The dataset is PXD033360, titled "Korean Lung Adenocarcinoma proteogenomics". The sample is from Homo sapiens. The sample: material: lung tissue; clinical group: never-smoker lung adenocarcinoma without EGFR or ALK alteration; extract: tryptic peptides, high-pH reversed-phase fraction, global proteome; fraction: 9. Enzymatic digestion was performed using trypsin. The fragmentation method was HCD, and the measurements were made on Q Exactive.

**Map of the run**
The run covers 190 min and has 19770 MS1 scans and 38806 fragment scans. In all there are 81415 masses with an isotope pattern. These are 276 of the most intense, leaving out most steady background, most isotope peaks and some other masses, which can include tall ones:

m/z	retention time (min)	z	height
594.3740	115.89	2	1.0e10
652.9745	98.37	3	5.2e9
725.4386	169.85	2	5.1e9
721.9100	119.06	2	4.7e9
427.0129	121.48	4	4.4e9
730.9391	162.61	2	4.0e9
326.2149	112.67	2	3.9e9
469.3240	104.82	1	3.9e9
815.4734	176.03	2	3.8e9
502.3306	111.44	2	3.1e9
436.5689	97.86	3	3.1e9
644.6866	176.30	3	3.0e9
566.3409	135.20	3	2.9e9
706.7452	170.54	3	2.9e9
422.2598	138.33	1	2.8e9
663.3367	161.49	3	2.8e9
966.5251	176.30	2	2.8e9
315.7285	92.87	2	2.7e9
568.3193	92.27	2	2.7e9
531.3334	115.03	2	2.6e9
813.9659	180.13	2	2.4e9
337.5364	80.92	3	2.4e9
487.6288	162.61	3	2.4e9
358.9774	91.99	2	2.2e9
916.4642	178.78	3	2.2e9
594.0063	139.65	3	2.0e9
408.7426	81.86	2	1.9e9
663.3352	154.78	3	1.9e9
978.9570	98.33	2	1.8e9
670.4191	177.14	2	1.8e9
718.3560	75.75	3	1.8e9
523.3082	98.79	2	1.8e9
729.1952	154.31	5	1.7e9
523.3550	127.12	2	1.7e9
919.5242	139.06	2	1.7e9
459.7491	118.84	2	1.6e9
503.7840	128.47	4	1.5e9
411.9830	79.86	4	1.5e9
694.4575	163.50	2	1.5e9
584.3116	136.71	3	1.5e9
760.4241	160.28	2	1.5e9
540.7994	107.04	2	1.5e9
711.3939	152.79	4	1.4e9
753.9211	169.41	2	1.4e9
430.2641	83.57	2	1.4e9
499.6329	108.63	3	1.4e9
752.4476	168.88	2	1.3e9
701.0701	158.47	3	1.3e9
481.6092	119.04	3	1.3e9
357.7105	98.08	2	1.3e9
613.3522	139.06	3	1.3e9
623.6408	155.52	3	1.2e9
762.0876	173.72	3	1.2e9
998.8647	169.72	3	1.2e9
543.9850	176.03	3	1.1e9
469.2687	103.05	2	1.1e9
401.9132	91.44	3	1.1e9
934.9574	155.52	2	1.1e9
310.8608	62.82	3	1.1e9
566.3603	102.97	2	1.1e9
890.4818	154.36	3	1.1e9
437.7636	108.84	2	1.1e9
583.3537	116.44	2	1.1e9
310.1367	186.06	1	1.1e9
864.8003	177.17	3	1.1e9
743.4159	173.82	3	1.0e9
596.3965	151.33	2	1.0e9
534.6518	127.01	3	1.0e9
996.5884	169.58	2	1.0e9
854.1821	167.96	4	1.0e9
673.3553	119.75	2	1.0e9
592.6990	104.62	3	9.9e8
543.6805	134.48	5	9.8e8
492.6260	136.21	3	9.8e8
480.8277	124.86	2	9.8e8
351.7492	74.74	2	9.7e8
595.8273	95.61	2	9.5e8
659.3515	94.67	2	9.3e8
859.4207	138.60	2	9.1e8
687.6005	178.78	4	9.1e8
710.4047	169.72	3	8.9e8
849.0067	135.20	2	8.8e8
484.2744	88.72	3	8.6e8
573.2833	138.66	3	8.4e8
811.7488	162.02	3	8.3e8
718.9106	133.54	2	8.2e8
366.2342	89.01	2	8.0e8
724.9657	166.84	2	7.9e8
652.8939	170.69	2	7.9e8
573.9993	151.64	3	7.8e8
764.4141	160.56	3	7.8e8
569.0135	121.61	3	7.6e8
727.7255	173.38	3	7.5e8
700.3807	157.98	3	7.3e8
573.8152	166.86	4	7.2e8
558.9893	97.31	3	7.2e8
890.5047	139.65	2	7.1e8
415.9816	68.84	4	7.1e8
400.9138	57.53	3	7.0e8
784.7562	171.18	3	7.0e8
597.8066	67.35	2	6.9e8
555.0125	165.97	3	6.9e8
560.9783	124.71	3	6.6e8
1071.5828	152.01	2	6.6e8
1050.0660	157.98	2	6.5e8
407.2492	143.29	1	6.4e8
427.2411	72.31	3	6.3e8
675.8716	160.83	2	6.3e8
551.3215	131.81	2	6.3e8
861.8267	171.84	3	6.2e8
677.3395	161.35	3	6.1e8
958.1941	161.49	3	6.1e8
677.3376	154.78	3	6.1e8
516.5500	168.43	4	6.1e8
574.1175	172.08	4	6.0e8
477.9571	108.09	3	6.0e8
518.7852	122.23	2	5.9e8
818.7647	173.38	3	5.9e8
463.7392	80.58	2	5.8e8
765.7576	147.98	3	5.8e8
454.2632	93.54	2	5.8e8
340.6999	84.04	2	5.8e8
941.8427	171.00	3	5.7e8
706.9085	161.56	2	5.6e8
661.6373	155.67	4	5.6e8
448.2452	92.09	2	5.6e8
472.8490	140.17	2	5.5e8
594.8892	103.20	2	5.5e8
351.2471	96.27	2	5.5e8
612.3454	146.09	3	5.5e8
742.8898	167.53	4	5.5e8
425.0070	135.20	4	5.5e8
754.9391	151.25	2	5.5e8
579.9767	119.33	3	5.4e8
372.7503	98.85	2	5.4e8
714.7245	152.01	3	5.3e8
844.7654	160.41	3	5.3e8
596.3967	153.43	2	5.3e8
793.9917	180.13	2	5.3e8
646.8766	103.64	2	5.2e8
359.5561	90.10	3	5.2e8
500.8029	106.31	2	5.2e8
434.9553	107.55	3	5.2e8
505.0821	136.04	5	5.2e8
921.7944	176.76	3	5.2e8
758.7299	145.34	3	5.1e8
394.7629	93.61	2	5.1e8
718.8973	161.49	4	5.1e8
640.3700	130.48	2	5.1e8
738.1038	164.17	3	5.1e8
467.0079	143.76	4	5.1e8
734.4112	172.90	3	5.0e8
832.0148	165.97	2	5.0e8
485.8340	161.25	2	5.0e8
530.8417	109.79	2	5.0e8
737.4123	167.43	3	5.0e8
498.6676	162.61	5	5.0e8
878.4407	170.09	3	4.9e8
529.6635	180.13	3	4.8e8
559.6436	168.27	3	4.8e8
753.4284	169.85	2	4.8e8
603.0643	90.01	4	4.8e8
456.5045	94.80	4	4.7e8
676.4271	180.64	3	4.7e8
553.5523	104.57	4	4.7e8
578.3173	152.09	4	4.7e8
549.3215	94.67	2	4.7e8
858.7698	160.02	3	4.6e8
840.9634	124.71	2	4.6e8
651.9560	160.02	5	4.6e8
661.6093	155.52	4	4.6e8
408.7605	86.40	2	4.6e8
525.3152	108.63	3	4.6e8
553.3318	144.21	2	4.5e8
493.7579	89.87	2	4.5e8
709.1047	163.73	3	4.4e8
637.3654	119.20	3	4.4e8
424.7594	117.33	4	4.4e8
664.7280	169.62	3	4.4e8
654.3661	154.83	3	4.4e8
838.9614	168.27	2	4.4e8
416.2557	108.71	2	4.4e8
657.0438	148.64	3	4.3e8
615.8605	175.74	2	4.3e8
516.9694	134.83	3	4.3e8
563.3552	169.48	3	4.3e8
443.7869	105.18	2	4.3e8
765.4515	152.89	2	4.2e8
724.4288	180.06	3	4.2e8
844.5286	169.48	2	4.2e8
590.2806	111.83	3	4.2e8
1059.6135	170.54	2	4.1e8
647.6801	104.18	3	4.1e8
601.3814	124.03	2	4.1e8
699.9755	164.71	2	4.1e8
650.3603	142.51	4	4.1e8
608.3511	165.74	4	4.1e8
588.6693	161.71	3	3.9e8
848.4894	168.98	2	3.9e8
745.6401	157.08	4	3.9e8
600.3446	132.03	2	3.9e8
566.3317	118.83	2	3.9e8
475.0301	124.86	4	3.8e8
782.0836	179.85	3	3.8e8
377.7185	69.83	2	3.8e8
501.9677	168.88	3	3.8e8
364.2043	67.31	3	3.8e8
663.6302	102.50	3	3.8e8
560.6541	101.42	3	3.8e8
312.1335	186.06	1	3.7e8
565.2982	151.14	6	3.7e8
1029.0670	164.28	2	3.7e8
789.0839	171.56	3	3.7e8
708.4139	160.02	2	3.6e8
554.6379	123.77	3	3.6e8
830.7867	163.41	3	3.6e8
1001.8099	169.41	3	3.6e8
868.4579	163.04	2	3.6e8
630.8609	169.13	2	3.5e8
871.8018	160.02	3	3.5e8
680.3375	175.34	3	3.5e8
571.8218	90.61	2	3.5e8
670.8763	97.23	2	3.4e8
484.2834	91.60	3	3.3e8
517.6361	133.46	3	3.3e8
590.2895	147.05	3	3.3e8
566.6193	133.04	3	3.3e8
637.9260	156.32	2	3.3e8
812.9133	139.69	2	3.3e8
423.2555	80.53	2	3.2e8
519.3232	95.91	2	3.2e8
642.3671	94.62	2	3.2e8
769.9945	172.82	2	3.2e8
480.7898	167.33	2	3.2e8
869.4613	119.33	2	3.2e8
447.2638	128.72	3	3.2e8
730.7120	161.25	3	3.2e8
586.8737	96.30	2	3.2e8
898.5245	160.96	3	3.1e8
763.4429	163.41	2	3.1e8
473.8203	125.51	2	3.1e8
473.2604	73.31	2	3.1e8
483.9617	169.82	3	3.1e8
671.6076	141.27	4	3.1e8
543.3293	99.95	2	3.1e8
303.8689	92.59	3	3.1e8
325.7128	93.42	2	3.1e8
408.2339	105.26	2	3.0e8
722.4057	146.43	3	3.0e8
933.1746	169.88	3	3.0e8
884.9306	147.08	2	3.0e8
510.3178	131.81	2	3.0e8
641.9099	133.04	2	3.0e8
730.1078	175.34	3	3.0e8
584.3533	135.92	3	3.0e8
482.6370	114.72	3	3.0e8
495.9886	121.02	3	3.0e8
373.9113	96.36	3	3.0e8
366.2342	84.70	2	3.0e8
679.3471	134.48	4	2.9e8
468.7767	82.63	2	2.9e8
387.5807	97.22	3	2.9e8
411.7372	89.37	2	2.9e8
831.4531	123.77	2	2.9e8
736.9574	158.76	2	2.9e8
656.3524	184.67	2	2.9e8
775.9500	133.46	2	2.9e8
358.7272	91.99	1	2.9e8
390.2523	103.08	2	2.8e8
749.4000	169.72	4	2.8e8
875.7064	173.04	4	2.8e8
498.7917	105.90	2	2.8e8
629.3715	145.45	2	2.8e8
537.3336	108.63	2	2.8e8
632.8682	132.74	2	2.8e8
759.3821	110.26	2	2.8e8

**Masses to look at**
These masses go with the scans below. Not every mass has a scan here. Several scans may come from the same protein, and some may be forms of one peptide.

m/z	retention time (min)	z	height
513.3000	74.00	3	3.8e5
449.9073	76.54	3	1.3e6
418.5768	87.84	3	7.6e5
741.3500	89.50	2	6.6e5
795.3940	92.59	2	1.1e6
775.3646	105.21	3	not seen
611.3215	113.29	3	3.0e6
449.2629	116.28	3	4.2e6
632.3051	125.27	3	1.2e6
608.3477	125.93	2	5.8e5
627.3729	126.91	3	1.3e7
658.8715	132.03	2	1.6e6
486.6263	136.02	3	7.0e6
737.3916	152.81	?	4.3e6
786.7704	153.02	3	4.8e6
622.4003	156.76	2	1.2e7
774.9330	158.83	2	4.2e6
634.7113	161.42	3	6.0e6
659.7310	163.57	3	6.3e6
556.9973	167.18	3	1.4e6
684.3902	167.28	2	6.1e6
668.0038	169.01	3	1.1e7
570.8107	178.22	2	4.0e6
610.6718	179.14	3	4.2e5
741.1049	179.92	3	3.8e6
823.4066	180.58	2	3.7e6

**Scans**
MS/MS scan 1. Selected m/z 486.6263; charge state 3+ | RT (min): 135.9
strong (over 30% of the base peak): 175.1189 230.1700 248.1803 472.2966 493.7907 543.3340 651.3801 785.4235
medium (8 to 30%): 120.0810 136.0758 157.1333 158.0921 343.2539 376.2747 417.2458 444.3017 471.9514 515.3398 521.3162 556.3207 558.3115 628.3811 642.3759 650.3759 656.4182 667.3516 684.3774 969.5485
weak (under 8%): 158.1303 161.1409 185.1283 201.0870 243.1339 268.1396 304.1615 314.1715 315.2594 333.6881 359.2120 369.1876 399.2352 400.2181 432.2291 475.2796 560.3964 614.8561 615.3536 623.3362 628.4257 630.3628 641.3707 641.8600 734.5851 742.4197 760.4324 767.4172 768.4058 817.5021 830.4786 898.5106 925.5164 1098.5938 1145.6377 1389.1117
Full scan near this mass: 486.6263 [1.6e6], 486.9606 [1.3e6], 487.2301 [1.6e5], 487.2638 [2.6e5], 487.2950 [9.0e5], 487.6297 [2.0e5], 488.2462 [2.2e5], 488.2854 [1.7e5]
Fragment matches: 175.1189 [y1 +R] | 304.1615 [y2 +E] | 417.2458 [y3 +L] | 493.7907 [y8^2+] | 558.3115 [y9^2+ +E] | 343.2539 [b1 +(+229.16)-L] | 472.2966 [b2 +E] | 543.3340 [b3 +A] | 656.4182 [b4 +L] | 521.3162 [b7^2+ +TQR] | 642.3759 [b9^2+ +LE] | 158.0921 [y1-NH3] | 399.2352 [y3-H2O] | 400.2181 [y3-NH3] | 556.3207 [y4-NH3] | 684.3774 [y5-NH3] | 785.4235 [y6-NH3] | 898.5106 [y7-NH3] | 969.5485 [y8-NH3] | 1098.5938 [y9-NH3] | 315.2594 [a1] | 444.3017 [a2] | 515.3398 [a3] | 628.4257 [a4] | 157.1333 [internal AL-CO] | 185.1283 [internal AL] | 201.0870 [internal EA] | 243.1339 [internal LE] | 314.1715 [internal EAL] | 230.1700 [tag ion]
Proposed sequence: (+229.16)-LEALTQRLER [almost certain, 99%]

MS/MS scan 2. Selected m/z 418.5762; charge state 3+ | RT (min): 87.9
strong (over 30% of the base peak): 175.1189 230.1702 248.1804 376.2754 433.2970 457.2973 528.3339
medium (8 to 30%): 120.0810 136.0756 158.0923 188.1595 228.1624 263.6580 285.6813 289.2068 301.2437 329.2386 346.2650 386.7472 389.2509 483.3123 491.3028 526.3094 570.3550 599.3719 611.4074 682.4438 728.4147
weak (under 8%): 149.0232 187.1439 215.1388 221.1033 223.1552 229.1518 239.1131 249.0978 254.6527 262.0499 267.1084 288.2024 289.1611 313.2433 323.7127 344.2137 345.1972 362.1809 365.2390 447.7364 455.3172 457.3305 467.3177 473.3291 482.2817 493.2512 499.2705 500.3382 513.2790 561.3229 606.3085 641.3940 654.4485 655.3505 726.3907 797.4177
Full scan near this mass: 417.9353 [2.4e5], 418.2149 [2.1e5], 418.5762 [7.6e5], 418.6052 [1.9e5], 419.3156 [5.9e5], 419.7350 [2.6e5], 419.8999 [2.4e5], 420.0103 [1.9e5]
Fragment matches: 175.1189 [y1 +R] | 288.2024 [y2 +L] | 389.2509 [y3 +T] | 526.3094 [y4 +H] | 263.6580 [y4^2+] | 655.3505 [y5 +E] | 726.3907 [y6 +A] | 329.2386 [b1 +(+229.16)-V] | 457.2973 [b2 +Q] | 528.3339 [b3 +A] | 599.3719 [b4 +A] | 728.4147 [b5 +E] | 158.0923 [y1-NH3] | 254.6527 [y4-H2O^2+] | 301.2437 [a1] | 500.3382 [a3] | 230.1702 [tag ion]
Proposed sequence: (+229.16)-VQAAEHTLR [almost certain, 99%]

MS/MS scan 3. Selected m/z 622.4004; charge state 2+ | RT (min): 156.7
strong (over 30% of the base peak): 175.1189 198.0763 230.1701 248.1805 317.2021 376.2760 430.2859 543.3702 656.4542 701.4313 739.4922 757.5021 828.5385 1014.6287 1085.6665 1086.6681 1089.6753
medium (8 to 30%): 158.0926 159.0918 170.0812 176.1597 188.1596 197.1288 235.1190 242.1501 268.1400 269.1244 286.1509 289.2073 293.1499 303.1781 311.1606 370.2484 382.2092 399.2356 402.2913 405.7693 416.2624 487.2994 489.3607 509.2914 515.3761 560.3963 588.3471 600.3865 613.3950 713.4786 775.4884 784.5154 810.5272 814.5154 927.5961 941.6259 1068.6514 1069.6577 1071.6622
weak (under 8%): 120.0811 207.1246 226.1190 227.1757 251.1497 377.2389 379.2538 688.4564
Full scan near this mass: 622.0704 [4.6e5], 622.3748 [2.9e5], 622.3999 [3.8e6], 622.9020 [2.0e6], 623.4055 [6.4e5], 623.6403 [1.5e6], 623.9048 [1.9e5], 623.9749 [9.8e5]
Fragment matches: 175.1189 [y1 +R] | 303.1781 [y2 +Q] | 416.2624 [y3 +L] | 487.2994 [y4 +A] | 588.3471 [y5 +T] | 701.4313 [y6 +L] | 814.5154 [y7 +I] | 927.5961 [y8 +L] | 317.2021 [b1 +(+229.16)-S] | 430.2859 [b2 +L] | 543.3702 [b3 +I] | 656.4542 [b4 +L] | 757.5021 [b5 +T] | 828.5385 [b6 +A] | 941.6259 [b7 +L] | 158.0926 [y1-NH3] | 286.1509 [y2-NH3] | 399.2356 [y3-NH3] | 739.4922 [b5-H2O] | 810.5272 [b6-H2O] | 289.2073 [a1] | 402.2913 [a2] | 515.3761 [a3] | 613.3950 [precursor-H2O^2+] | 227.1757 [internal LI] | 242.1501 [internal LQ] | 230.1701 [tag ion]
Proposed sequence: (+229.16)-SLILTALQR [almost certain, 99%]

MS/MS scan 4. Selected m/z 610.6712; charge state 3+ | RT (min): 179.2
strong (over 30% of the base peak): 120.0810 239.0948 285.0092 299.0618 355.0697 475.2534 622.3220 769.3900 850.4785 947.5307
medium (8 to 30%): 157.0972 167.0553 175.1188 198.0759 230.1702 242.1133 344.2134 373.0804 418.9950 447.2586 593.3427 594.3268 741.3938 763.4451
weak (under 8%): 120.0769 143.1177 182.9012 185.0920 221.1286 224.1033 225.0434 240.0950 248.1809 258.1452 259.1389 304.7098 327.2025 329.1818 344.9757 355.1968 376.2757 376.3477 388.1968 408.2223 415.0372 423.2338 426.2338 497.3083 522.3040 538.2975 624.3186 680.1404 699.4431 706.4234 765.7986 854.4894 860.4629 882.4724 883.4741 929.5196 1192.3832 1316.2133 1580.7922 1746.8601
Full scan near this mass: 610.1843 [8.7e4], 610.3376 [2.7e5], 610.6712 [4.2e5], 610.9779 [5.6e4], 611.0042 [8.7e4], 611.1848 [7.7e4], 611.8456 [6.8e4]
Fragment matches: 175.1188 [y1 +R] | 423.2338 [y3 +FT] | 522.3040 [y4 +V] | 593.3427 [y5 +A] | 706.4234 [y6 +L] | 763.4451 [y7 +G] | 850.4785 [y8 +S] | 947.5307 [y9 +P] | 344.2134 [b1 +(+229.16)-N] | 475.2534 [b2 +M] | 622.3220 [b3 +F] | 769.3900 [b4 +F] | 882.4724 [b5 +I] | 259.1389 [y2-NH3] | 929.5196 [y9-H2O] | 447.2586 [a2] | 594.3268 [a3] | 741.3938 [a4] | 157.0972 [internal PS-CO] | 185.0920 [internal PS] | 224.1033 [internal PSG-H2O] | 242.1133 [internal PSG] | 258.1452 [internal SGL] | 329.1818 [internal SGLA] | 355.1968 [internal IPSG] | 426.2338 [internal PSGLA] | 120.0810 [imm F] | 230.1702 [tag ion] | 883.4741 [b5 isotope]
Proposed sequence: (+229.16)-NMFFIPSGLAVFTR isolated at M+1 [almost certain, 99%]

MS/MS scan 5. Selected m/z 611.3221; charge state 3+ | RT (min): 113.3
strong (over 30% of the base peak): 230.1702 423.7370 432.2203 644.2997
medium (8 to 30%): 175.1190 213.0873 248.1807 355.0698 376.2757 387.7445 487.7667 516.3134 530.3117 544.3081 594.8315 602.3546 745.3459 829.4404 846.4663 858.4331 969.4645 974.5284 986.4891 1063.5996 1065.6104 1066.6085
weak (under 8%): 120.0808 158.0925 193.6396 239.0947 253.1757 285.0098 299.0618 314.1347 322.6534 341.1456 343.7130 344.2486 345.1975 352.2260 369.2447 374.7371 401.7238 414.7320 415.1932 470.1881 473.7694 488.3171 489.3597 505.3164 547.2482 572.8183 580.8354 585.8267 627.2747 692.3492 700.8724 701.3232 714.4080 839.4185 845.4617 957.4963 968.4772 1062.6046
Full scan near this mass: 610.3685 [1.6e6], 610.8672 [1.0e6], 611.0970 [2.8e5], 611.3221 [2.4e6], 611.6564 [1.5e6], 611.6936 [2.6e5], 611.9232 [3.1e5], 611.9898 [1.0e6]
Fragment matches: 175.1190 [y1 +R] | 432.2203 [y3 +QE] | 547.2482 [y4 +D] | 644.2997 [y5 +P] | 322.6534 [y5^2+] | 745.3459 [y6 +T] | 858.4331 [y7 +L] | 986.4891 [y8 +Q] | 193.6396 [b1^2+ +(+229.16)-R] | 846.4663 [b5] | 423.7370 [b5^2+] | 974.5284 [b6 +Q] | 487.7667 [b6^2+] | 544.3081 [b7^2+ +L] | 594.8315 [b8^2+ +T] | 700.8724 [b10^2+ +PD] | 158.0925 [y1-NH3] | 415.1932 [y3-NH3] | 627.2747 [y5-NH3] | 968.4772 [y8-H2O] | 969.4645 [y8-NH3] | 516.3134 [b2-NH3] | 714.4080 [b4-NH3] | 829.4404 [b5-NH3] | 414.7320 [b5-H2O^2+] | 957.4963 [b6-NH3] | 585.8267 [b8-H2O^2+] | 213.0873 [internal PD] | 314.1347 [internal PTD] | 341.1456 [internal PDQ] | 470.1881 [internal PDQE] | 120.0808 [imm F] | 230.1702 [tag ion]
Proposed sequence: (+229.16)-RFPTDQLTPDQER [almost certain, 99%]

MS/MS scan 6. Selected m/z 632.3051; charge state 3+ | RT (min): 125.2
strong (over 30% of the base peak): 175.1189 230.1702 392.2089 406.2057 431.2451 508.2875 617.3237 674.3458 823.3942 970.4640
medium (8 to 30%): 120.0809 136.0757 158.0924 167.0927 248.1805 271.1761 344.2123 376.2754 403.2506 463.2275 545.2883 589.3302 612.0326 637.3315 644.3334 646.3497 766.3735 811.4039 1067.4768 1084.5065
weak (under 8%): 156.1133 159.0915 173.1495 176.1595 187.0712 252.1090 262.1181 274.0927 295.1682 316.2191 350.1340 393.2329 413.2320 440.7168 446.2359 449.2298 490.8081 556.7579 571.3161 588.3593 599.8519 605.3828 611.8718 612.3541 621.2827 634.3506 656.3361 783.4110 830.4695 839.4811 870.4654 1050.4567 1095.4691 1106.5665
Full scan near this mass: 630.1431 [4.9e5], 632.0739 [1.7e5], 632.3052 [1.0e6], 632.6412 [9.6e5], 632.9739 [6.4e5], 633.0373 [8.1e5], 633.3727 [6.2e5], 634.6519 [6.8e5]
Fragment matches: 175.1189 [y1 +R] | 508.2875 [y4 +GYI] | 637.3315 [y5 +E] | 766.3735 [y6 +E] | 823.3942 [y7 +G] | 970.4640 [y8 +F] | 1084.5065 [y9 +N] | 344.2123 [b1 +(+229.16)-N] | 431.2451 [b2 +S] | 617.3237 [b3 +W] | 674.3458 [b4 +G] | 811.4039 [b5 +H] | 406.2057 [b5^2+] | 463.2275 [b6^2+ +N] | 158.0924 [y1-NH3] | 271.1761 [y2-NH3] | 1067.4768 [y9-NH3] | 413.2320 [b2-H2O] | 656.3361 [b4-H2O] | 556.7579 [b8-NH3^2+] | 621.2827 [b9-NH3^2+] | 316.2191 [a1] | 403.2506 [a2] | 589.3302 [a3] | 646.3497 [a4] | 783.4110 [a5] | 187.0712 [internal GE] | 252.1090 [internal HN] | 262.1181 [internal NF] | 350.1340 [internal EGY] | 120.0809 [imm F] | 136.0757 [imm Y] | 159.0915 [imm W] | 230.1702 [tag ion]
Proposed sequence: (+229.16)-NSWGHNFGEEGYIR [almost certain, 99%]

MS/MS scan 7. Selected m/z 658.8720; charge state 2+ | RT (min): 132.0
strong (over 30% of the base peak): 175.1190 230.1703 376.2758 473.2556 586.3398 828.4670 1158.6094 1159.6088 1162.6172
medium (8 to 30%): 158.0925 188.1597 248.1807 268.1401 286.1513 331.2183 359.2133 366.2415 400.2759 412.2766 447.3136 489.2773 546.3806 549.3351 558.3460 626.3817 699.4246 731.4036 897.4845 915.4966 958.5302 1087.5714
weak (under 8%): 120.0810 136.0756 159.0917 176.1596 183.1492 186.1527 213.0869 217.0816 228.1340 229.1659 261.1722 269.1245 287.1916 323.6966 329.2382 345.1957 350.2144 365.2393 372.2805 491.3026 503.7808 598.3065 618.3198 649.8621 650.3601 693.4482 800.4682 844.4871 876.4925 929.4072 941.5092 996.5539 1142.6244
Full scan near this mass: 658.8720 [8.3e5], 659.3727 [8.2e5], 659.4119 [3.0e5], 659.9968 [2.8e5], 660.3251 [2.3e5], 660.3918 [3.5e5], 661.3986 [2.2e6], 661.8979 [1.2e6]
Fragment matches: 175.1190 [y1 +R] | 489.2773 [y4 +SVQ] | 618.3198 [y5 +E] | 731.4036 [y6 +L] | 844.4871 [y7 +L] | 958.5302 [y8 +N] | 359.2133 [b1 +(+229.16)-E] | 473.2556 [b2 +N] | 586.3398 [b3 +L] | 699.4246 [b4 +L] | 828.4670 [b5 +E] | 915.4966 [b6 +S] | 1142.6244 [b8 +VQ] | 158.0925 [y1-NH3] | 286.1513 [y2-NH3] | 941.5092 [y8-NH3] | 897.4845 [b6-H2O] | 996.5539 [b7-H2O] | 331.2183 [a1] | 558.3460 [a3] | 800.4682 [a5] | 649.8621 [precursor-H2O^2+] | 650.3601 [precursor-NH3^2+] | 217.0816 [internal ES] | 228.1340 [internal NL] | 230.1703 [tag ion]
Proposed sequence: (+229.16)-ENLLESVQR [almost certain, 99%]

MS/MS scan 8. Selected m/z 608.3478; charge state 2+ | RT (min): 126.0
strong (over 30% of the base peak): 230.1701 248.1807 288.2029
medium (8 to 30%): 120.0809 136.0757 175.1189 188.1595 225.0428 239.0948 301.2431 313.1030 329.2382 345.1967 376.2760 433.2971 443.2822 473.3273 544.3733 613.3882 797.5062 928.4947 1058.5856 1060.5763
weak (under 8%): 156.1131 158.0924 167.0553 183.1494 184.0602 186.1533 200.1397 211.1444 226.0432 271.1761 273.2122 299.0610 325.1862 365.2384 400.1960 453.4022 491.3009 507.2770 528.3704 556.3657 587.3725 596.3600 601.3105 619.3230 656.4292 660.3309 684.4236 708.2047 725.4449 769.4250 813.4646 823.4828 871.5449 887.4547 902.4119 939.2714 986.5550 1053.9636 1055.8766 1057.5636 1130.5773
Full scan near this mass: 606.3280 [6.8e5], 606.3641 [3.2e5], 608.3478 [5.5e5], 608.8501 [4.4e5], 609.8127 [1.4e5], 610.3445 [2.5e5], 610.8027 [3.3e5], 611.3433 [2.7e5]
Fragment matches: 175.1189 [y1 +R] | 288.2029 [y2 +L] | 660.3309 [y6] | 887.4547 [y8 +NI] | 329.2382 [b1 +(+229.16)-V] | 443.2822 [b2 +N] | 556.3657 [b3 +I] | 613.3882 [b4 +G] | 684.4236 [b5 +A] | 813.4646 [b6 +E] | 928.4947 [b7 +D] | 158.0924 [y1-NH3] | 271.1761 [y2-NH3] | 596.3600 [b4-NH3] | 301.2431 [a1] | 528.3704 [a3] | 656.4292 [a5] | 230.1701 [tag ion]
Proposed sequence: (+229.16)-VNIGAEDLR [almost certain, 99%]

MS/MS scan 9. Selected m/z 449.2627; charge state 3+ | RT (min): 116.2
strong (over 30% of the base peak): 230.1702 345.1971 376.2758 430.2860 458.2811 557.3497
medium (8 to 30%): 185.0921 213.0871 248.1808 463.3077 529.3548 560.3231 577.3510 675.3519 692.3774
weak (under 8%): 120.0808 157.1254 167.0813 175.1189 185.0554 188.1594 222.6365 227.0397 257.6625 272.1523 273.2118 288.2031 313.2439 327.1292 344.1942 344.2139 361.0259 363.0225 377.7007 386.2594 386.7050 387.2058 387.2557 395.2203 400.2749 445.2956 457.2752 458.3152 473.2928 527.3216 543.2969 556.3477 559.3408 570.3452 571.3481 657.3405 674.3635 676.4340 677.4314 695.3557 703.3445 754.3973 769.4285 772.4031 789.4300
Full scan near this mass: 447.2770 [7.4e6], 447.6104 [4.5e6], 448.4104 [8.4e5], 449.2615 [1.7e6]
Fragment matches: 376.2758 [y1 +K(+229.16)] | 463.3077 [y2 +S] | 577.3510 [y3 +N] | 692.3774 [y4 +D] | 789.4300 [y5 +P] | 395.2203 [y5^2+] | 345.1971 [b1 +(+229.16)-D] | 458.2811 [b2 +L] | 557.3497 [b3 +V] | 769.4285 [b5 +PD] | 445.2956 [y2-H2O] | 559.3408 [y3-H2O] | 560.3231 [y3-NH3] | 674.3635 [y4-H2O] | 675.3519 [y4-NH3] | 772.4031 [y5-NH3] | 386.7050 [y5-NH3^2+] | 430.2860 [a2] | 529.3548 [a3] | 185.0921 [internal PD-CO] | 213.0871 [internal PD] | 327.1292 [internal PDN] | 230.1702 [tag ion] | 387.2058 [y5-NH3^2+ isotope]
Proposed sequence: (+229.16)-DLVPDNSK(+229.16) [almost certain, 99%]

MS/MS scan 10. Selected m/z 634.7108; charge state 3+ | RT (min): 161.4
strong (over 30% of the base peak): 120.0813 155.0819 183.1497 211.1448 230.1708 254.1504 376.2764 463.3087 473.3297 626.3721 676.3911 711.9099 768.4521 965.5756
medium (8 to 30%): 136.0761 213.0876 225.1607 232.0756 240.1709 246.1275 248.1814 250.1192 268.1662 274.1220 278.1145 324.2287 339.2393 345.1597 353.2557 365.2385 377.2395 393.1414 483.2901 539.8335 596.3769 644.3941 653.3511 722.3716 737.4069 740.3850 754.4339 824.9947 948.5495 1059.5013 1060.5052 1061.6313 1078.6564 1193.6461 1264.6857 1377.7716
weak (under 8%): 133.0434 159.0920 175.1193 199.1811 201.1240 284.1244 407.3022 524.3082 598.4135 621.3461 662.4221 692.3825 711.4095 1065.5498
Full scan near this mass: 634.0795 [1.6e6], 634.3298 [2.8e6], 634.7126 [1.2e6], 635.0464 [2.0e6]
Fragment matches: 376.2764 [y1 +K(+229.16)] | 965.5756 [y6] | 483.2901 [y6^2+] | 1078.6564 [y7 +I] | 539.8335 [y7^2+] | 596.3769 [y8^2+ +I] | 676.3911 [y9^2+ +C(+57.02)] | 711.9099 [y10^2+ +A] | 768.4521 [y11^2+ +L] | 824.9947 [y12^2+ +L] | 254.1504 [b3 +VGP] | 662.4221 [y3-NH3] | 948.5495 [y6-NH3] | 1061.6313 [y7-NH3] | 268.1662 [internal GPL] | 324.2287 [internal PLL] | 345.1597 [internal LAC(+57.02)] | 120.0813 [imm F] | 133.0434 [imm C(cam)] | 230.1708 [tag ion]
Proposed sequence: VGPLLAC(+57.02)IIGTQFRK(+229.16) [almost certain, 99%]

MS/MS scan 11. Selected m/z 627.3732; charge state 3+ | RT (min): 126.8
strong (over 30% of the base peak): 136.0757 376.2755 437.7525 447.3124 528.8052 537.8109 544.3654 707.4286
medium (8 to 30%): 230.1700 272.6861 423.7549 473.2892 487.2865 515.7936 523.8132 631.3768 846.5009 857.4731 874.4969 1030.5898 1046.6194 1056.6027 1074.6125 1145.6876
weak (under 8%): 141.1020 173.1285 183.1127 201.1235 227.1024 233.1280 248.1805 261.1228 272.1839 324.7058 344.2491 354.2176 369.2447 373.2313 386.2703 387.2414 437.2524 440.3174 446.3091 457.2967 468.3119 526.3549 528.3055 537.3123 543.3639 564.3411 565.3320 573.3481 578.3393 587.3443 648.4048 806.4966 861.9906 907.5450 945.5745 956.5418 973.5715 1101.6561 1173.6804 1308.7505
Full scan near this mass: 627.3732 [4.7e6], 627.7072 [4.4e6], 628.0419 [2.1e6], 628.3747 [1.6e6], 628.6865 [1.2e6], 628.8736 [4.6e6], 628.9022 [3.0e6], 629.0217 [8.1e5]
Fragment matches: 376.2755 [y1 +K(+229.16)] | 707.4286 [y4 +M(+15.99)AL] | 354.2176 [y4^2+] | 806.4966 [y5 +V] | 945.5745 [b4] | 473.2892 [b4^2+] | 1074.6125 [b5 +E] | 537.8109 [b5^2+] | 1173.6804 [b6 +V] | 587.3443 [b6^2+] | 543.3639 [y3-NH3] | 272.1839 [y3-NH3^2+] | 1056.6027 [b5-H2O] | 528.8052 [b5-H2O^2+] | 578.3393 [b6-H2O^2+] | 1046.6194 [a5] | 1145.6876 [a6] | 230.1700 [tag ion]
Proposed sequence: (+229.16)-K(+229.16)TQEEVM(+15.99)ALK(+229.16) [more likely than not, 70%]

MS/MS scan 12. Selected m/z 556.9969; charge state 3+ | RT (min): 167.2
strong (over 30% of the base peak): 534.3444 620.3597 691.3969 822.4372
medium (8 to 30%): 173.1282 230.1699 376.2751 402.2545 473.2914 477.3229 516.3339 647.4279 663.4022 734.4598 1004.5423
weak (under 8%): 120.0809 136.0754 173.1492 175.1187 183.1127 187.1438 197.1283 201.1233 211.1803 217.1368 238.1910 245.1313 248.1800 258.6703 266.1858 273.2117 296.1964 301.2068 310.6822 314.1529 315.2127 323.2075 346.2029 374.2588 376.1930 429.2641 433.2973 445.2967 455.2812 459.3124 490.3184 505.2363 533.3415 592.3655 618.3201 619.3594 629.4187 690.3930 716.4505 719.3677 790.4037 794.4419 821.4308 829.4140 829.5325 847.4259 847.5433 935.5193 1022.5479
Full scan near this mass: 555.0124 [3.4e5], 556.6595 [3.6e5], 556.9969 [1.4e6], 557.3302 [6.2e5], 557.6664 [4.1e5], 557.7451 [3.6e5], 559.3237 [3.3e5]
Fragment matches: 376.2751 [y1 +K(+229.16)] | 477.3229 [y2 +T] | 534.3444 [y3 +G] | 647.4279 [y4 +I] | 734.4598 [y5 +S] | 847.5433 [y6 +L] | 490.3184 [b2 +(+229.16)-IF] | 822.4372 [b5 +C(+57.02)TA] | 935.5193 [b6 +L] | 1022.5479 [b7 +S] | 459.3124 [y2-H2O] | 516.3339 [y3-H2O] | 258.6703 [y3-H2O^2+] | 629.4187 [y4-H2O] | 315.2127 [y4-H2O^2+] | 716.4505 [y5-H2O] | 829.5325 [y6-H2O] | 1004.5423 [b7-H2O] | 794.4419 [a5] | 173.1282 [internal LS-CO] | 183.1127 [internal LS-H2O] | 201.1233 [internal LS] | 120.0809 [imm F] | 230.1699 [tag ion]
Proposed sequence: (+229.16)-IFC(+57.02)TALSIGTK(+229.16) [about even, 55%] or (+229.16)-IFC(+57.02)TASLIGTK(+229.16) [less likely, 15%]
The order of two neighbouring residues is in doubt.

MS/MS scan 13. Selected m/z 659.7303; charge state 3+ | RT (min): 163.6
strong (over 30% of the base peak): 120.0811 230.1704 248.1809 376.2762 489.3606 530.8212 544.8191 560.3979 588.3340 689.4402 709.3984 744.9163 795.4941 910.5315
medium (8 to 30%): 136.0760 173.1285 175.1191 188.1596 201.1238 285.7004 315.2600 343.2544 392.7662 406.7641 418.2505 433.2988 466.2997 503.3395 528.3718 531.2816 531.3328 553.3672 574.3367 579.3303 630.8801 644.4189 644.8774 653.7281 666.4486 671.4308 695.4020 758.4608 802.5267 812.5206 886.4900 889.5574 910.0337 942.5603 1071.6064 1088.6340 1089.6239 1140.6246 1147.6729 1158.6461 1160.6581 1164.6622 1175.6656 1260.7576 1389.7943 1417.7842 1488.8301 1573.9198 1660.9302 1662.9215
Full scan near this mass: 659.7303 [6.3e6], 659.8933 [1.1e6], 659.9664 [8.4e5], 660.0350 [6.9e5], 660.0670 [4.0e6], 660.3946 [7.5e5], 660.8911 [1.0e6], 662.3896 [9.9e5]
Fragment matches: 376.2762 [y1 +K(+229.16)] | 489.3606 [y2 +L] | 560.3979 [y3 +A] | 689.4402 [y4 +E] | 802.5267 [y5 +L] | 889.5574 [y6 +S] | 343.2544 [b1 +(+229.16)-L] | 285.7004 [b3^2+ +AR] | 812.5206 [b5 +LE] | 406.7641 [b5^2+] | 1088.6340 [b7 +FE] | 544.8191 [b7^2+] | 1175.6656 [b8 +S] | 588.3340 [b8^2+] | 644.8774 [b9^2+ +L] | 1417.7842 [b10 +E] | 709.3984 [b10^2+] | 1488.8301 [b11 +A] | 744.9163 [b11^2+] | 671.4308 [y4-H2O] | 574.3367 [y8-H2O^2+] | 1389.7943 [y10-H2O] | 695.4020 [y10-H2O^2+] | 553.3672 [b3-NH3] | 666.4486 [b4-NH3] | 795.4941 [b5-NH3] | 942.5603 [b6-NH3] | 1071.6064 [b7-NH3] | 1158.6461 [b8-NH3] | 579.3303 [b8-H2O^2+] | 315.2600 [a1] | 1147.6729 [a8] | 653.7281 [precursor-H2O^3+] | 173.1285 [internal SL-CO] | 201.1238 [internal SL] | 120.0811 [imm F] | 230.1704 [tag ion]
Proposed sequence: (+229.16)-LARLEFESLEALK(+229.16) [almost certain, 99%]

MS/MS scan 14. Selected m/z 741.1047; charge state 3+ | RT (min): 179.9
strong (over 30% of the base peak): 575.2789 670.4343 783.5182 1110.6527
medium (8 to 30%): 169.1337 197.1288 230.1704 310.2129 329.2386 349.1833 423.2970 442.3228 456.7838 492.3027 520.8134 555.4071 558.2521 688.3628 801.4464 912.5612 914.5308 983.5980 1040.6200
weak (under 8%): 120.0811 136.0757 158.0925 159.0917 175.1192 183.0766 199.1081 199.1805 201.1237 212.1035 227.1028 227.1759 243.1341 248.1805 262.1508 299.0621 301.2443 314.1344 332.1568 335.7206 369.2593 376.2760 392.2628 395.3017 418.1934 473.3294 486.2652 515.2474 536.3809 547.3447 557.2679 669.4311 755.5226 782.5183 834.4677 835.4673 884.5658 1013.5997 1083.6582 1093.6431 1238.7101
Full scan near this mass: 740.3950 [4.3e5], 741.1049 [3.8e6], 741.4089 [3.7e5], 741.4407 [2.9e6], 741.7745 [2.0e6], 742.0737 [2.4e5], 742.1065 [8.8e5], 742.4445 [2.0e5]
Fragment matches: 175.1192 [y1 +R] | 262.1508 [y2 +S] | 349.1833 [y3 +S] | 575.2789 [y5 +PE] | 688.3628 [y6 +I] | 801.4464 [y7 +L] | 914.5308 [y8 +L] | 1013.5997 [y9 +V] | 1110.6527 [y10 +P] | 1238.7101 [y12 +GA] | 329.2386 [b1 +(+229.16)-V] | 442.3228 [b2 +L] | 555.4071 [b3 +L] | 670.4343 [b4 +D] | 783.5182 [b5 +I] | 912.5612 [b6 +E] | 983.5980 [b7 +A] | 1040.6200 [b8 +G] | 158.0925 [y1-NH3] | 332.1568 [y3-NH3] | 557.2679 [y5-H2O] | 558.2521 [y5-NH3] | 1093.6431 [b9-H2O] | 301.2443 [a1] | 755.5226 [a5] | 884.5658 [a6] | 169.1337 [internal PV-CO] | 197.1288 [internal PV] | 199.1081 [internal PE-CO] | 199.1805 [internal LL-CO] | 227.1028 [internal PE] | 227.1759 [internal LL] | 243.1341 [internal IE] | 310.2129 [internal PVL] | 314.1344 [internal PES] | 423.2970 [internal PVLL] | 536.3809 [internal PVLLI] | 230.1704 [tag ion]
Proposed sequence: (+229.16)-VLLDIEAGAPVLLIPESSR [almost certain, 99%]

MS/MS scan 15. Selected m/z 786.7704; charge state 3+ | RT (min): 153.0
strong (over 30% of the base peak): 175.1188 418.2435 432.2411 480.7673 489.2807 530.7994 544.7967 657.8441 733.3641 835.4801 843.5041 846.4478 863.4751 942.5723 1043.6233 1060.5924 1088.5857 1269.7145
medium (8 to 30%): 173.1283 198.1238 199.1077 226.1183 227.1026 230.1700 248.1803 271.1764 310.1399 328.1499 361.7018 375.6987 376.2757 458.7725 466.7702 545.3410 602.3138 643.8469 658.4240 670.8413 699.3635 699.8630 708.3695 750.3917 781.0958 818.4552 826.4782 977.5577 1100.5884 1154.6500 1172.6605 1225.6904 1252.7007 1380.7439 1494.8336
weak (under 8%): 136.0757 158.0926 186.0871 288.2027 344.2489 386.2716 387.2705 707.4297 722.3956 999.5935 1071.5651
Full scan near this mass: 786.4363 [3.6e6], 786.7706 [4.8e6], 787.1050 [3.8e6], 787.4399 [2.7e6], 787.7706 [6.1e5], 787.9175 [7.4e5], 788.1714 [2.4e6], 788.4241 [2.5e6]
Fragment matches: 175.1188 [y1 +R] | 288.2027 [y2 +L] | 387.2705 [y3 +V] | 545.3410 [y5 +GT] | 658.4240 [y6 +L] | 843.5041 [y8 +GQ] | 942.5723 [y9 +V] | 1043.6233 [y10 +T] | 1172.6605 [y11 +E] | 1269.7145 [y12 +P] | 1494.8336 [y14 +PQ] | 386.2716 [b1 +(+229.16)-R] | 750.3917 [b4 +FC(+57.02)G] | 375.6987 [b4^2+] | 863.4751 [b5 +L] | 432.2411 [b5^2+] | 480.7673 [b6^2+ +P] | 1088.5857 [b7 +Q] | 544.7967 [b7^2+] | 657.8441 [b9^2+ +PE] | 708.3695 [b10^2+ +T] | 158.0926 [y1-NH3] | 271.1764 [y2-NH3] | 826.4782 [y8-NH3] | 1154.6500 [y11-H2O] | 1380.7439 [y13-NH3] | 733.3641 [b4-NH3] | 846.4478 [b5-NH3] | 1071.5651 [b7-NH3] | 699.3635 [b10-H2O^2+] | 722.3956 [a4] | 835.4801 [a5] | 1060.5924 [a7] | 186.0871 [internal GQ] | 198.1238 [internal PQ-CO] | 199.1077 [internal PE-CO] | 226.1183 [internal PQ] | 227.1026 [internal PE] | 310.1399 [internal PET-H2O] | 328.1499 [internal PET] | 230.1700 [tag ion] | 699.8630 [b10-H2O^2+ isotope]
Proposed sequence: (+229.16)-RFC(+57.02)GLPQPETVGQLGTVLR isolated at M+1 [almost certain, 99%]

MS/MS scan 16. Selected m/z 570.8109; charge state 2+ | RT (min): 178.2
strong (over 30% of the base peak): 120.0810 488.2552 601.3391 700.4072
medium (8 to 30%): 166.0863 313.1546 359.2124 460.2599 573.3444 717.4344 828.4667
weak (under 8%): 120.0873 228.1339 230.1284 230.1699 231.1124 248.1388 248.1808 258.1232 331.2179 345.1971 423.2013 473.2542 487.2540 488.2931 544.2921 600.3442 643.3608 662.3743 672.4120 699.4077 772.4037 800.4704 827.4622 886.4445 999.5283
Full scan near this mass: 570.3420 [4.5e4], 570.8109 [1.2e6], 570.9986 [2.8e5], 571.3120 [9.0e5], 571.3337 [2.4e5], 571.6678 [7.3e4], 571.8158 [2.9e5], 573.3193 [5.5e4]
Fragment matches: 166.0863 [y1 +F] | 313.1546 [y2 +F] | 359.2124 [b1 +(+229.16)-E] | 488.2552 [b2 +E] | 601.3391 [b3 +I] | 700.4072 [b4 +V] | 828.4667 [b5 +Q] | 423.2013 [y3-H2O] | 331.2179 [a1] | 460.2599 [a2] | 573.3444 [a3] | 672.4120 [a4] | 800.4704 [a5] | 228.1339 [internal VQ] | 120.0810 [imm F] | 230.1699 [tag ion]
Proposed sequence: (+229.16)-EEIVQFF [almost certain, 99%]

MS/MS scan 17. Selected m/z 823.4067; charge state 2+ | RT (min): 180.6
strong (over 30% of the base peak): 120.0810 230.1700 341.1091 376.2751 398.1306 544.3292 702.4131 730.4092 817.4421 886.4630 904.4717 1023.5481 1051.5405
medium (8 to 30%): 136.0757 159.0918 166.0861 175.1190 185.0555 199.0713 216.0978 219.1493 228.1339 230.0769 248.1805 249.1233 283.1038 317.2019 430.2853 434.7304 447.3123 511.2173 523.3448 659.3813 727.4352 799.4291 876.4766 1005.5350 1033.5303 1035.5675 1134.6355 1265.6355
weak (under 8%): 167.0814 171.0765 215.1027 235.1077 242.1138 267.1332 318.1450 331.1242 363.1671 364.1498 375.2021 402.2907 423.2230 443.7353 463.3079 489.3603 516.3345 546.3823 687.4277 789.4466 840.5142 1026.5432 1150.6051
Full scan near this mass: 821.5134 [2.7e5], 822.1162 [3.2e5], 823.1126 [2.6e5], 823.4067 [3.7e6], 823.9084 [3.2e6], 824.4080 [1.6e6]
Fragment matches: 166.0861 [y1 +F] | 267.1332 [y2 +T] | 317.2019 [b1 +(+229.16)-S] | 430.2853 [b2 +L] | 544.3292 [b3 +N] | 730.4092 [b4 +W] | 817.4421 [b5 +S] | 904.4717 [b6 +S] | 1051.5405 [b7 +F] | 1150.6051 [b8 +V] | 1265.6355 [b9 +D] | 249.1233 [y2-H2O] | 363.1671 [y3-H2O] | 364.1498 [y3-NH3] | 799.4291 [b5-H2O] | 886.4630 [b6-H2O] | 1033.5303 [b7-H2O] | 402.2907 [a2] | 516.3345 [a3] | 702.4131 [a4] | 789.4466 [a5] | 876.4766 [a6] | 1023.5481 [a7] | 215.1027 [internal VD] | 216.0978 [internal NT] | 228.1339 [internal LN] | 230.0769 [internal DN] | 235.1077 [internal SF] | 331.1242 [internal DNT] | 120.0810 [imm F] | 159.0918 [imm W] | 230.1700 [tag ion]
Proposed sequence: (+229.16)-SLNWSSFVDNTF [almost certain, 99%]

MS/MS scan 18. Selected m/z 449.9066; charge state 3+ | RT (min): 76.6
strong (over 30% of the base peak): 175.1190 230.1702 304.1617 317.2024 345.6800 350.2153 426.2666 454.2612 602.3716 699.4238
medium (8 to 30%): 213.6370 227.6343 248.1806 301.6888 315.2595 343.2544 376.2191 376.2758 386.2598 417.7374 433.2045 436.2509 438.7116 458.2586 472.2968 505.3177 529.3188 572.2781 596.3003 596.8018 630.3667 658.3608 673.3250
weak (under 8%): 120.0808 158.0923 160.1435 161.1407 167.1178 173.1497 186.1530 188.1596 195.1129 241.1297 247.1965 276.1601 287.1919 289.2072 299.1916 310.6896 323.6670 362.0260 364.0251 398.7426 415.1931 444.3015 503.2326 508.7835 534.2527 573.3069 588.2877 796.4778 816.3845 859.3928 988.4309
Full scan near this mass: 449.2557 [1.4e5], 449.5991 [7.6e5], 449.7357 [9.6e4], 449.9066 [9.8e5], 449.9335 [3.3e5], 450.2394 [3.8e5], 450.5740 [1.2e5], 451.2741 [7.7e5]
Fragment matches: 175.1190 [y1 +R] | 304.1617 [y2 +E] | 433.2045 [y3 +E] | 345.6800 [y5^2+ +TR] | 438.7116 [y7^2+ +GE] | 503.2326 [y8^2+ +E] | 343.2544 [b1 +(+229.16)-L] | 472.2968 [b2 +E] | 529.3188 [b3 +G] | 658.3608 [b4 +E] | 458.2586 [b6^2+ +TR] | 158.0923 [y1-NH3] | 415.1931 [y3-H2O] | 572.2781 [y4-NH3] | 673.3250 [y5-NH3] | 859.3928 [y7-NH3] | 988.4309 [y8-NH3] | 315.2595 [a1] | 444.3015 [a2] | 630.3667 [a4] | 230.1702 [tag ion]
Proposed sequence: (+229.16)-LEGETREER [almost certain, 99%]

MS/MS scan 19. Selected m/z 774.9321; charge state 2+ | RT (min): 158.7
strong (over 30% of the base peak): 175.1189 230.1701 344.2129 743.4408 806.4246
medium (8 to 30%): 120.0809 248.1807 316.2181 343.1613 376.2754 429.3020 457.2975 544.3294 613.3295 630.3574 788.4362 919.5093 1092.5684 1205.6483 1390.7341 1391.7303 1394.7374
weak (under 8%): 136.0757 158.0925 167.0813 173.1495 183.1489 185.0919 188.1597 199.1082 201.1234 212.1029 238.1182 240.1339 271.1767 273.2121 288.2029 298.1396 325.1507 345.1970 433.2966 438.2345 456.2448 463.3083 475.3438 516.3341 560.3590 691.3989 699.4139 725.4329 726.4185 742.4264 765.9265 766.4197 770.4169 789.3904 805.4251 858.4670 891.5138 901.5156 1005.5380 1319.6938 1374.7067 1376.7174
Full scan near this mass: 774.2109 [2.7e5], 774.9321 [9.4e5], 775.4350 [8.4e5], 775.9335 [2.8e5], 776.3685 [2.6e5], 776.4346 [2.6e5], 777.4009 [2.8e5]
Fragment matches: 175.1189 [y1 +R] | 288.2029 [y2 +L] | 630.3574 [y6] | 743.4408 [y7 +I] | 858.4670 [y8 +D] | 1005.5380 [y9 +F] | 1092.5684 [y10 +S] | 1205.6483 [y11 +L] | 344.2129 [b1 +(+229.16)-N] | 457.2975 [b2 +L] | 544.3294 [b3 +S] | 691.3989 [b4 +F] | 806.4246 [b5 +D] | 919.5093 [b6 +I] | 158.0925 [y1-NH3] | 271.1767 [y2-NH3] | 613.3295 [y6-NH3] | 725.4329 [y7-H2O] | 726.4185 [y7-NH3] | 789.3904 [b5-NH3] | 316.2181 [a1] | 429.3020 [a2] | 516.3341 [a3] | 891.5138 [a6] | 765.9265 [precursor-H2O^2+] | 766.4197 [precursor-NH3^2+] | 199.1082 [internal PT] | 201.1234 [internal LS] | 343.1613 [internal PTGS] | 456.2448 [internal PTGSL] | 120.0809 [imm F] | 230.1701 [tag ion]
Proposed sequence: (+229.16)-NLSFDIPTGSLR [almost certain, 99%]

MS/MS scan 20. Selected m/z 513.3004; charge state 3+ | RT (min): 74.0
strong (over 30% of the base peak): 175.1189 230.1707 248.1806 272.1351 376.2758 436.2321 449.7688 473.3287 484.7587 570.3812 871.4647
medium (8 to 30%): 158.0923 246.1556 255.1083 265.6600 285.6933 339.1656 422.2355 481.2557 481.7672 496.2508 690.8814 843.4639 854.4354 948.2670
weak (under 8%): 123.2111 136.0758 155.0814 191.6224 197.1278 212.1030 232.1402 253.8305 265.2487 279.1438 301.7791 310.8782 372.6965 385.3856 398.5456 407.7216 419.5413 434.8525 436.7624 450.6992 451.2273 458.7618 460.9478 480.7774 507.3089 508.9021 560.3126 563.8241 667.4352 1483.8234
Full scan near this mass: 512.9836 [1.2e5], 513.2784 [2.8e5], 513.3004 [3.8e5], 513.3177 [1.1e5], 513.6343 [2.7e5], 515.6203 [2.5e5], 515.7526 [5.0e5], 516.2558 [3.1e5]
Fragment matches: 376.2758 [y1 +K(+229.16)] | 473.3287 [y2 +P] | 570.3812 [y3 +P] | 285.6933 [y3^2+] | 667.4352 [y4 +P] | 407.7216 [b6^2+] | 871.4647 [b7 +G] | 436.2321 [b7^2+] | 484.7587 [b8^2+ +P] | 854.4354 [b7-NH3] | 843.4639 [a7] | 212.1030 [internal GGP] | 230.1707 [tag ion]
Proposed sequence: (+229.16)-RNEGAGGPPPK(+229.16) [almost certain, 98%]

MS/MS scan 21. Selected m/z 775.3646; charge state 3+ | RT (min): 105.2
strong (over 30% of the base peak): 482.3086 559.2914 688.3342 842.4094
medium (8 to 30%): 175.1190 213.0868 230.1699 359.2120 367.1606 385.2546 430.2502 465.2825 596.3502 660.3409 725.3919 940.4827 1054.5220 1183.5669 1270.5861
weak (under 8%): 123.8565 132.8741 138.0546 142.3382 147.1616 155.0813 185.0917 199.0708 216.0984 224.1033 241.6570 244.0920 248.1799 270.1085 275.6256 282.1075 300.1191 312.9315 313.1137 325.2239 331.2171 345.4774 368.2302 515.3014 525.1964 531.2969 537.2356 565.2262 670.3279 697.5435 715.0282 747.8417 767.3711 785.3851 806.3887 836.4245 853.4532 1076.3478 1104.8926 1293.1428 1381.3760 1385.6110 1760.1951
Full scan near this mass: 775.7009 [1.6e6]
Fragment matches: 175.1190 [y1 +R] | 385.2546 [y3 +PL] | 482.3086 [y4 +P] | 241.6570 [y4^2+] | 596.3502 [y5 +N] | 725.3919 [y6 +E] | 853.4532 [y7 +Q] | 940.4827 [y8 +S] | 1054.5220 [y9 +N] | 1183.5669 [y10 +E] | 359.2120 [b1 +(+229.16)-E] | 430.2502 [b2 +A] | 559.2914 [b3 +E] | 688.3342 [b4 +E] | 785.3851 [b5 +P] | 842.4094 [b6 +G] | 368.2302 [y3-NH3] | 465.2825 [y4-NH3] | 836.4245 [y7-NH3] | 670.3279 [b4-H2O] | 767.3711 [b5-H2O] | 331.2171 [a1] | 531.2969 [a3] | 660.3409 [a4] | 155.0813 [internal PG] | 185.0917 [internal PD-CO] | 213.0868 [internal PD] | 216.0984 [internal SQ] | 244.0920 [internal EN] | 270.1085 [internal GPD] | 282.1075 [internal PDS-H2O] | 300.1191 [internal PDS] | 367.1606 [internal PGPD] | 230.1699 [tag ion]
Proposed sequence: (+229.16)-EAEEPGPDSENSQENPPLR [almost certain, 99%]

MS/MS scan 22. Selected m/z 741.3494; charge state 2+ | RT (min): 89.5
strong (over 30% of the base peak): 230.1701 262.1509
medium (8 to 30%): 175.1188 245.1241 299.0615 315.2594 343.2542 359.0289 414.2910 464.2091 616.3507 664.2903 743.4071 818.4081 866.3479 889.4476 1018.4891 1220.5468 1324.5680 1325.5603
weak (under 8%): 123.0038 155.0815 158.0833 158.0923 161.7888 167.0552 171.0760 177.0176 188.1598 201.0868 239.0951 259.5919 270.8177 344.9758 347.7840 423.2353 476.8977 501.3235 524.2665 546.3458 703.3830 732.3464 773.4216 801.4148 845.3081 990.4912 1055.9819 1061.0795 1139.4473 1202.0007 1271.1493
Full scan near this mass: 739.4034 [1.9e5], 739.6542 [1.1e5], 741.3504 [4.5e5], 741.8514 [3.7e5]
Fragment matches: 175.1188 [y1 +R] | 262.1509 [y2 +S] | 464.2091 [y4 +SD] | 664.2903 [y6 +AE] | 866.3479 [y8 +SD] | 1139.4473 [y11 +ASD] | 343.2542 [b1 +(+229.16)-L] | 414.2910 [b2 +A] | 501.3235 [b3 +S] | 616.3507 [b4 +D] | 703.3830 [b5 +S] | 818.4081 [b6 +D] | 889.4476 [b7 +A] | 1018.4891 [b8 +E] | 1220.5468 [b10 +SD] | 158.0923 [y1-NH3] | 245.1241 [y2-NH3] | 315.2594 [a1] | 990.4912 [a8] | 732.3464 [precursor-H2O^2+] | 201.0868 [internal AE] | 230.1701 [tag ion]
Proposed sequence: (+229.16)-LASDSDAESDSR [almost certain, 99%]

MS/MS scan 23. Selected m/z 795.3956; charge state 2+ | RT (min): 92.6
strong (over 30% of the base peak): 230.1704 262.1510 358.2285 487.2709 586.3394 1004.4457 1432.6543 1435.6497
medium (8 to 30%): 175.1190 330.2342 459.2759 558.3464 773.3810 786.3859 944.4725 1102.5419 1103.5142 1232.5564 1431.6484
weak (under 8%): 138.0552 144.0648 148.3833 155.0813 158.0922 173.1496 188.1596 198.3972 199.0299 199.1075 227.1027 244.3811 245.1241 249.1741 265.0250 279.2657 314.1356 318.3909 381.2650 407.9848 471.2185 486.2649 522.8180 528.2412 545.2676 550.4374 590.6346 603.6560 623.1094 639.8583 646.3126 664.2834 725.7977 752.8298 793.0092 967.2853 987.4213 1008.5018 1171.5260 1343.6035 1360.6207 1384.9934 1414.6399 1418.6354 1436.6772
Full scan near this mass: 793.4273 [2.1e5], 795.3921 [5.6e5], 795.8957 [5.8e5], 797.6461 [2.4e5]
Fragment matches: 175.1190 [y1 +R] | 262.1510 [y2 +S] | 545.2676 [y5 +GPE] | 646.3126 [y6 +T] | 1004.4457 [y9 +PTC(+57.02)] | 1103.5142 [y10 +V] | 1232.5564 [y11 +E] | 358.2285 [b1 +(+229.16)-Q] | 487.2709 [b2 +E] | 586.3394 [b3 +V] | 944.4725 [b6 +PTC(+57.02)] | 1102.5419 [b8 +TG] | 158.0922 [y1-NH3] | 245.1241 [y2-NH3] | 471.2185 [y4-NH3] | 528.2412 [y5-NH3] | 987.4213 [y9-NH3] | 330.2342 [a1] | 459.2759 [a2] | 558.3464 [a3] | 786.3859 [precursor-H2O^2+] | 155.0813 [internal GP] | 199.1075 [internal PT] | 227.1027 [internal PE] | 314.1356 [internal PES] | 230.1704 [tag ion]
Proposed sequence: (+229.16)-QEVPTC(+57.02)TGPESR [almost certain, 99%]

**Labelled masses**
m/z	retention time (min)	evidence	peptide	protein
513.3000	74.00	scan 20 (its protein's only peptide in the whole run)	(+229.16)-RNEGAGGPPPK(+229.16)	MICALL2 (rests on one peptide)
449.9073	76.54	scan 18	(+229.16)-LEGETREER	PLS3 (or a close relative)
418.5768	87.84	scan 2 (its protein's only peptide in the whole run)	(+229.16)-VQAAEHTLR	UBA5 (rests on one peptide)
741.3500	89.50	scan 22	(+229.16)-LASDSDAESDSR	MADD
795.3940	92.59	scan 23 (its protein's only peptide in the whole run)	(+229.16)-QEVPTC(+57.02)TGPESR	FAM120B (rests on one peptide)
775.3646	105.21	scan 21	(+229.16)-EAEEPGPDSENSQENPPLR	MADD
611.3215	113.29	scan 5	(+229.16)-RFPTDQLTPDQER	MPO
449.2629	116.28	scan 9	(+229.16)-DLVPDNSK(+229.16)	RTRAF
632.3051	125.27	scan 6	(+229.16)-NSWGHNFGEEGYIR	CTSS
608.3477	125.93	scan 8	(+229.16)-VNIGAEDLR	PLS3
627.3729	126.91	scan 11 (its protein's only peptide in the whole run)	(+229.16)-K(+229.16)TQEEVM(+15.99)ALK(+229.16) (uncertain)	ERC2, if the peptide is right (rests on one peptide)
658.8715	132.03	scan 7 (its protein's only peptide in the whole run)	(+229.16)-ENLLESVQR	NDE1 (rests on one peptide)
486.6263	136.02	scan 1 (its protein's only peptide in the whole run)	(+229.16)-LEALTQRLER	LIMD1 (rests on one peptide)
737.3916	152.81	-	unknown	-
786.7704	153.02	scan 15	(+229.16)-RFC(+57.02)GLPQPETVGQLGTVLR isolated at M+1	MPO
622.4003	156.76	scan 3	(+229.16)-SLILTALQR	IPO4
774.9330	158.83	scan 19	(+229.16)-NLSFDIPTGSLR	VPS13D
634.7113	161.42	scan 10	VGPLLAC(+57.02)IIGTQFRK(+229.16)	MPO
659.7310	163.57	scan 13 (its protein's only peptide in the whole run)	(+229.16)-LARLEFESLEALK(+229.16)	ANO10 (rests on one peptide)
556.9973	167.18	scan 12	(+229.16)-IFC(+57.02)TALSIGTK(+229.16) (uncertain)	-
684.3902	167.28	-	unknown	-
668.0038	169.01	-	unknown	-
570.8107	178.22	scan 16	(+229.16)-EEIVQFF	HNRNPH1 (or a close relative)
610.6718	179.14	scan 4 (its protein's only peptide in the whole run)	(+229.16)-NMFFIPSGLAVFTR isolated at M+1	FAM120B (rests on one peptide)
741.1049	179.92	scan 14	(+229.16)-VLLDIEAGAPVLLIPESSR	VPS13D
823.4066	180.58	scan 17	(+229.16)-SLNWSSFVDNTF	LIMA1

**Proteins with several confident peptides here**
- Scans 4 and 23: 2 peptides of Constitutive coactivator of peroxisome proliferator-activated receptor gamma (FAM120B, Q96EK7). These scans cover residues 129-142 and 387-398 of its 910 residues.
- Scans 5, 10 and 15: 3 peptides of Myeloperoxidase (MPO, P05164). These scans cover residues 236-248, 604-622 and 657-671 of its 745 residues.
- Scans 8 and 18: 2 peptides of Plastin-3 (PLS3, P13797). These scans cover residues 212-220 and 393-401 of its 630 residues. 1 of the peptides could also come from a close relative.
- Scans 14 and 19: 2 peptides of Intermembrane lipid transfer protein VPS13D (VPS13D, Q5THJ4). These scans cover residues 1025-1036 and 2022-2040 of its 4388 residues.
- Scans 21 and 22: 2 peptides of MAP kinase-activating death domain protein (MADD, Q8WXG6). These scans cover residues 681-699 and 816-827 of its 1647 residues.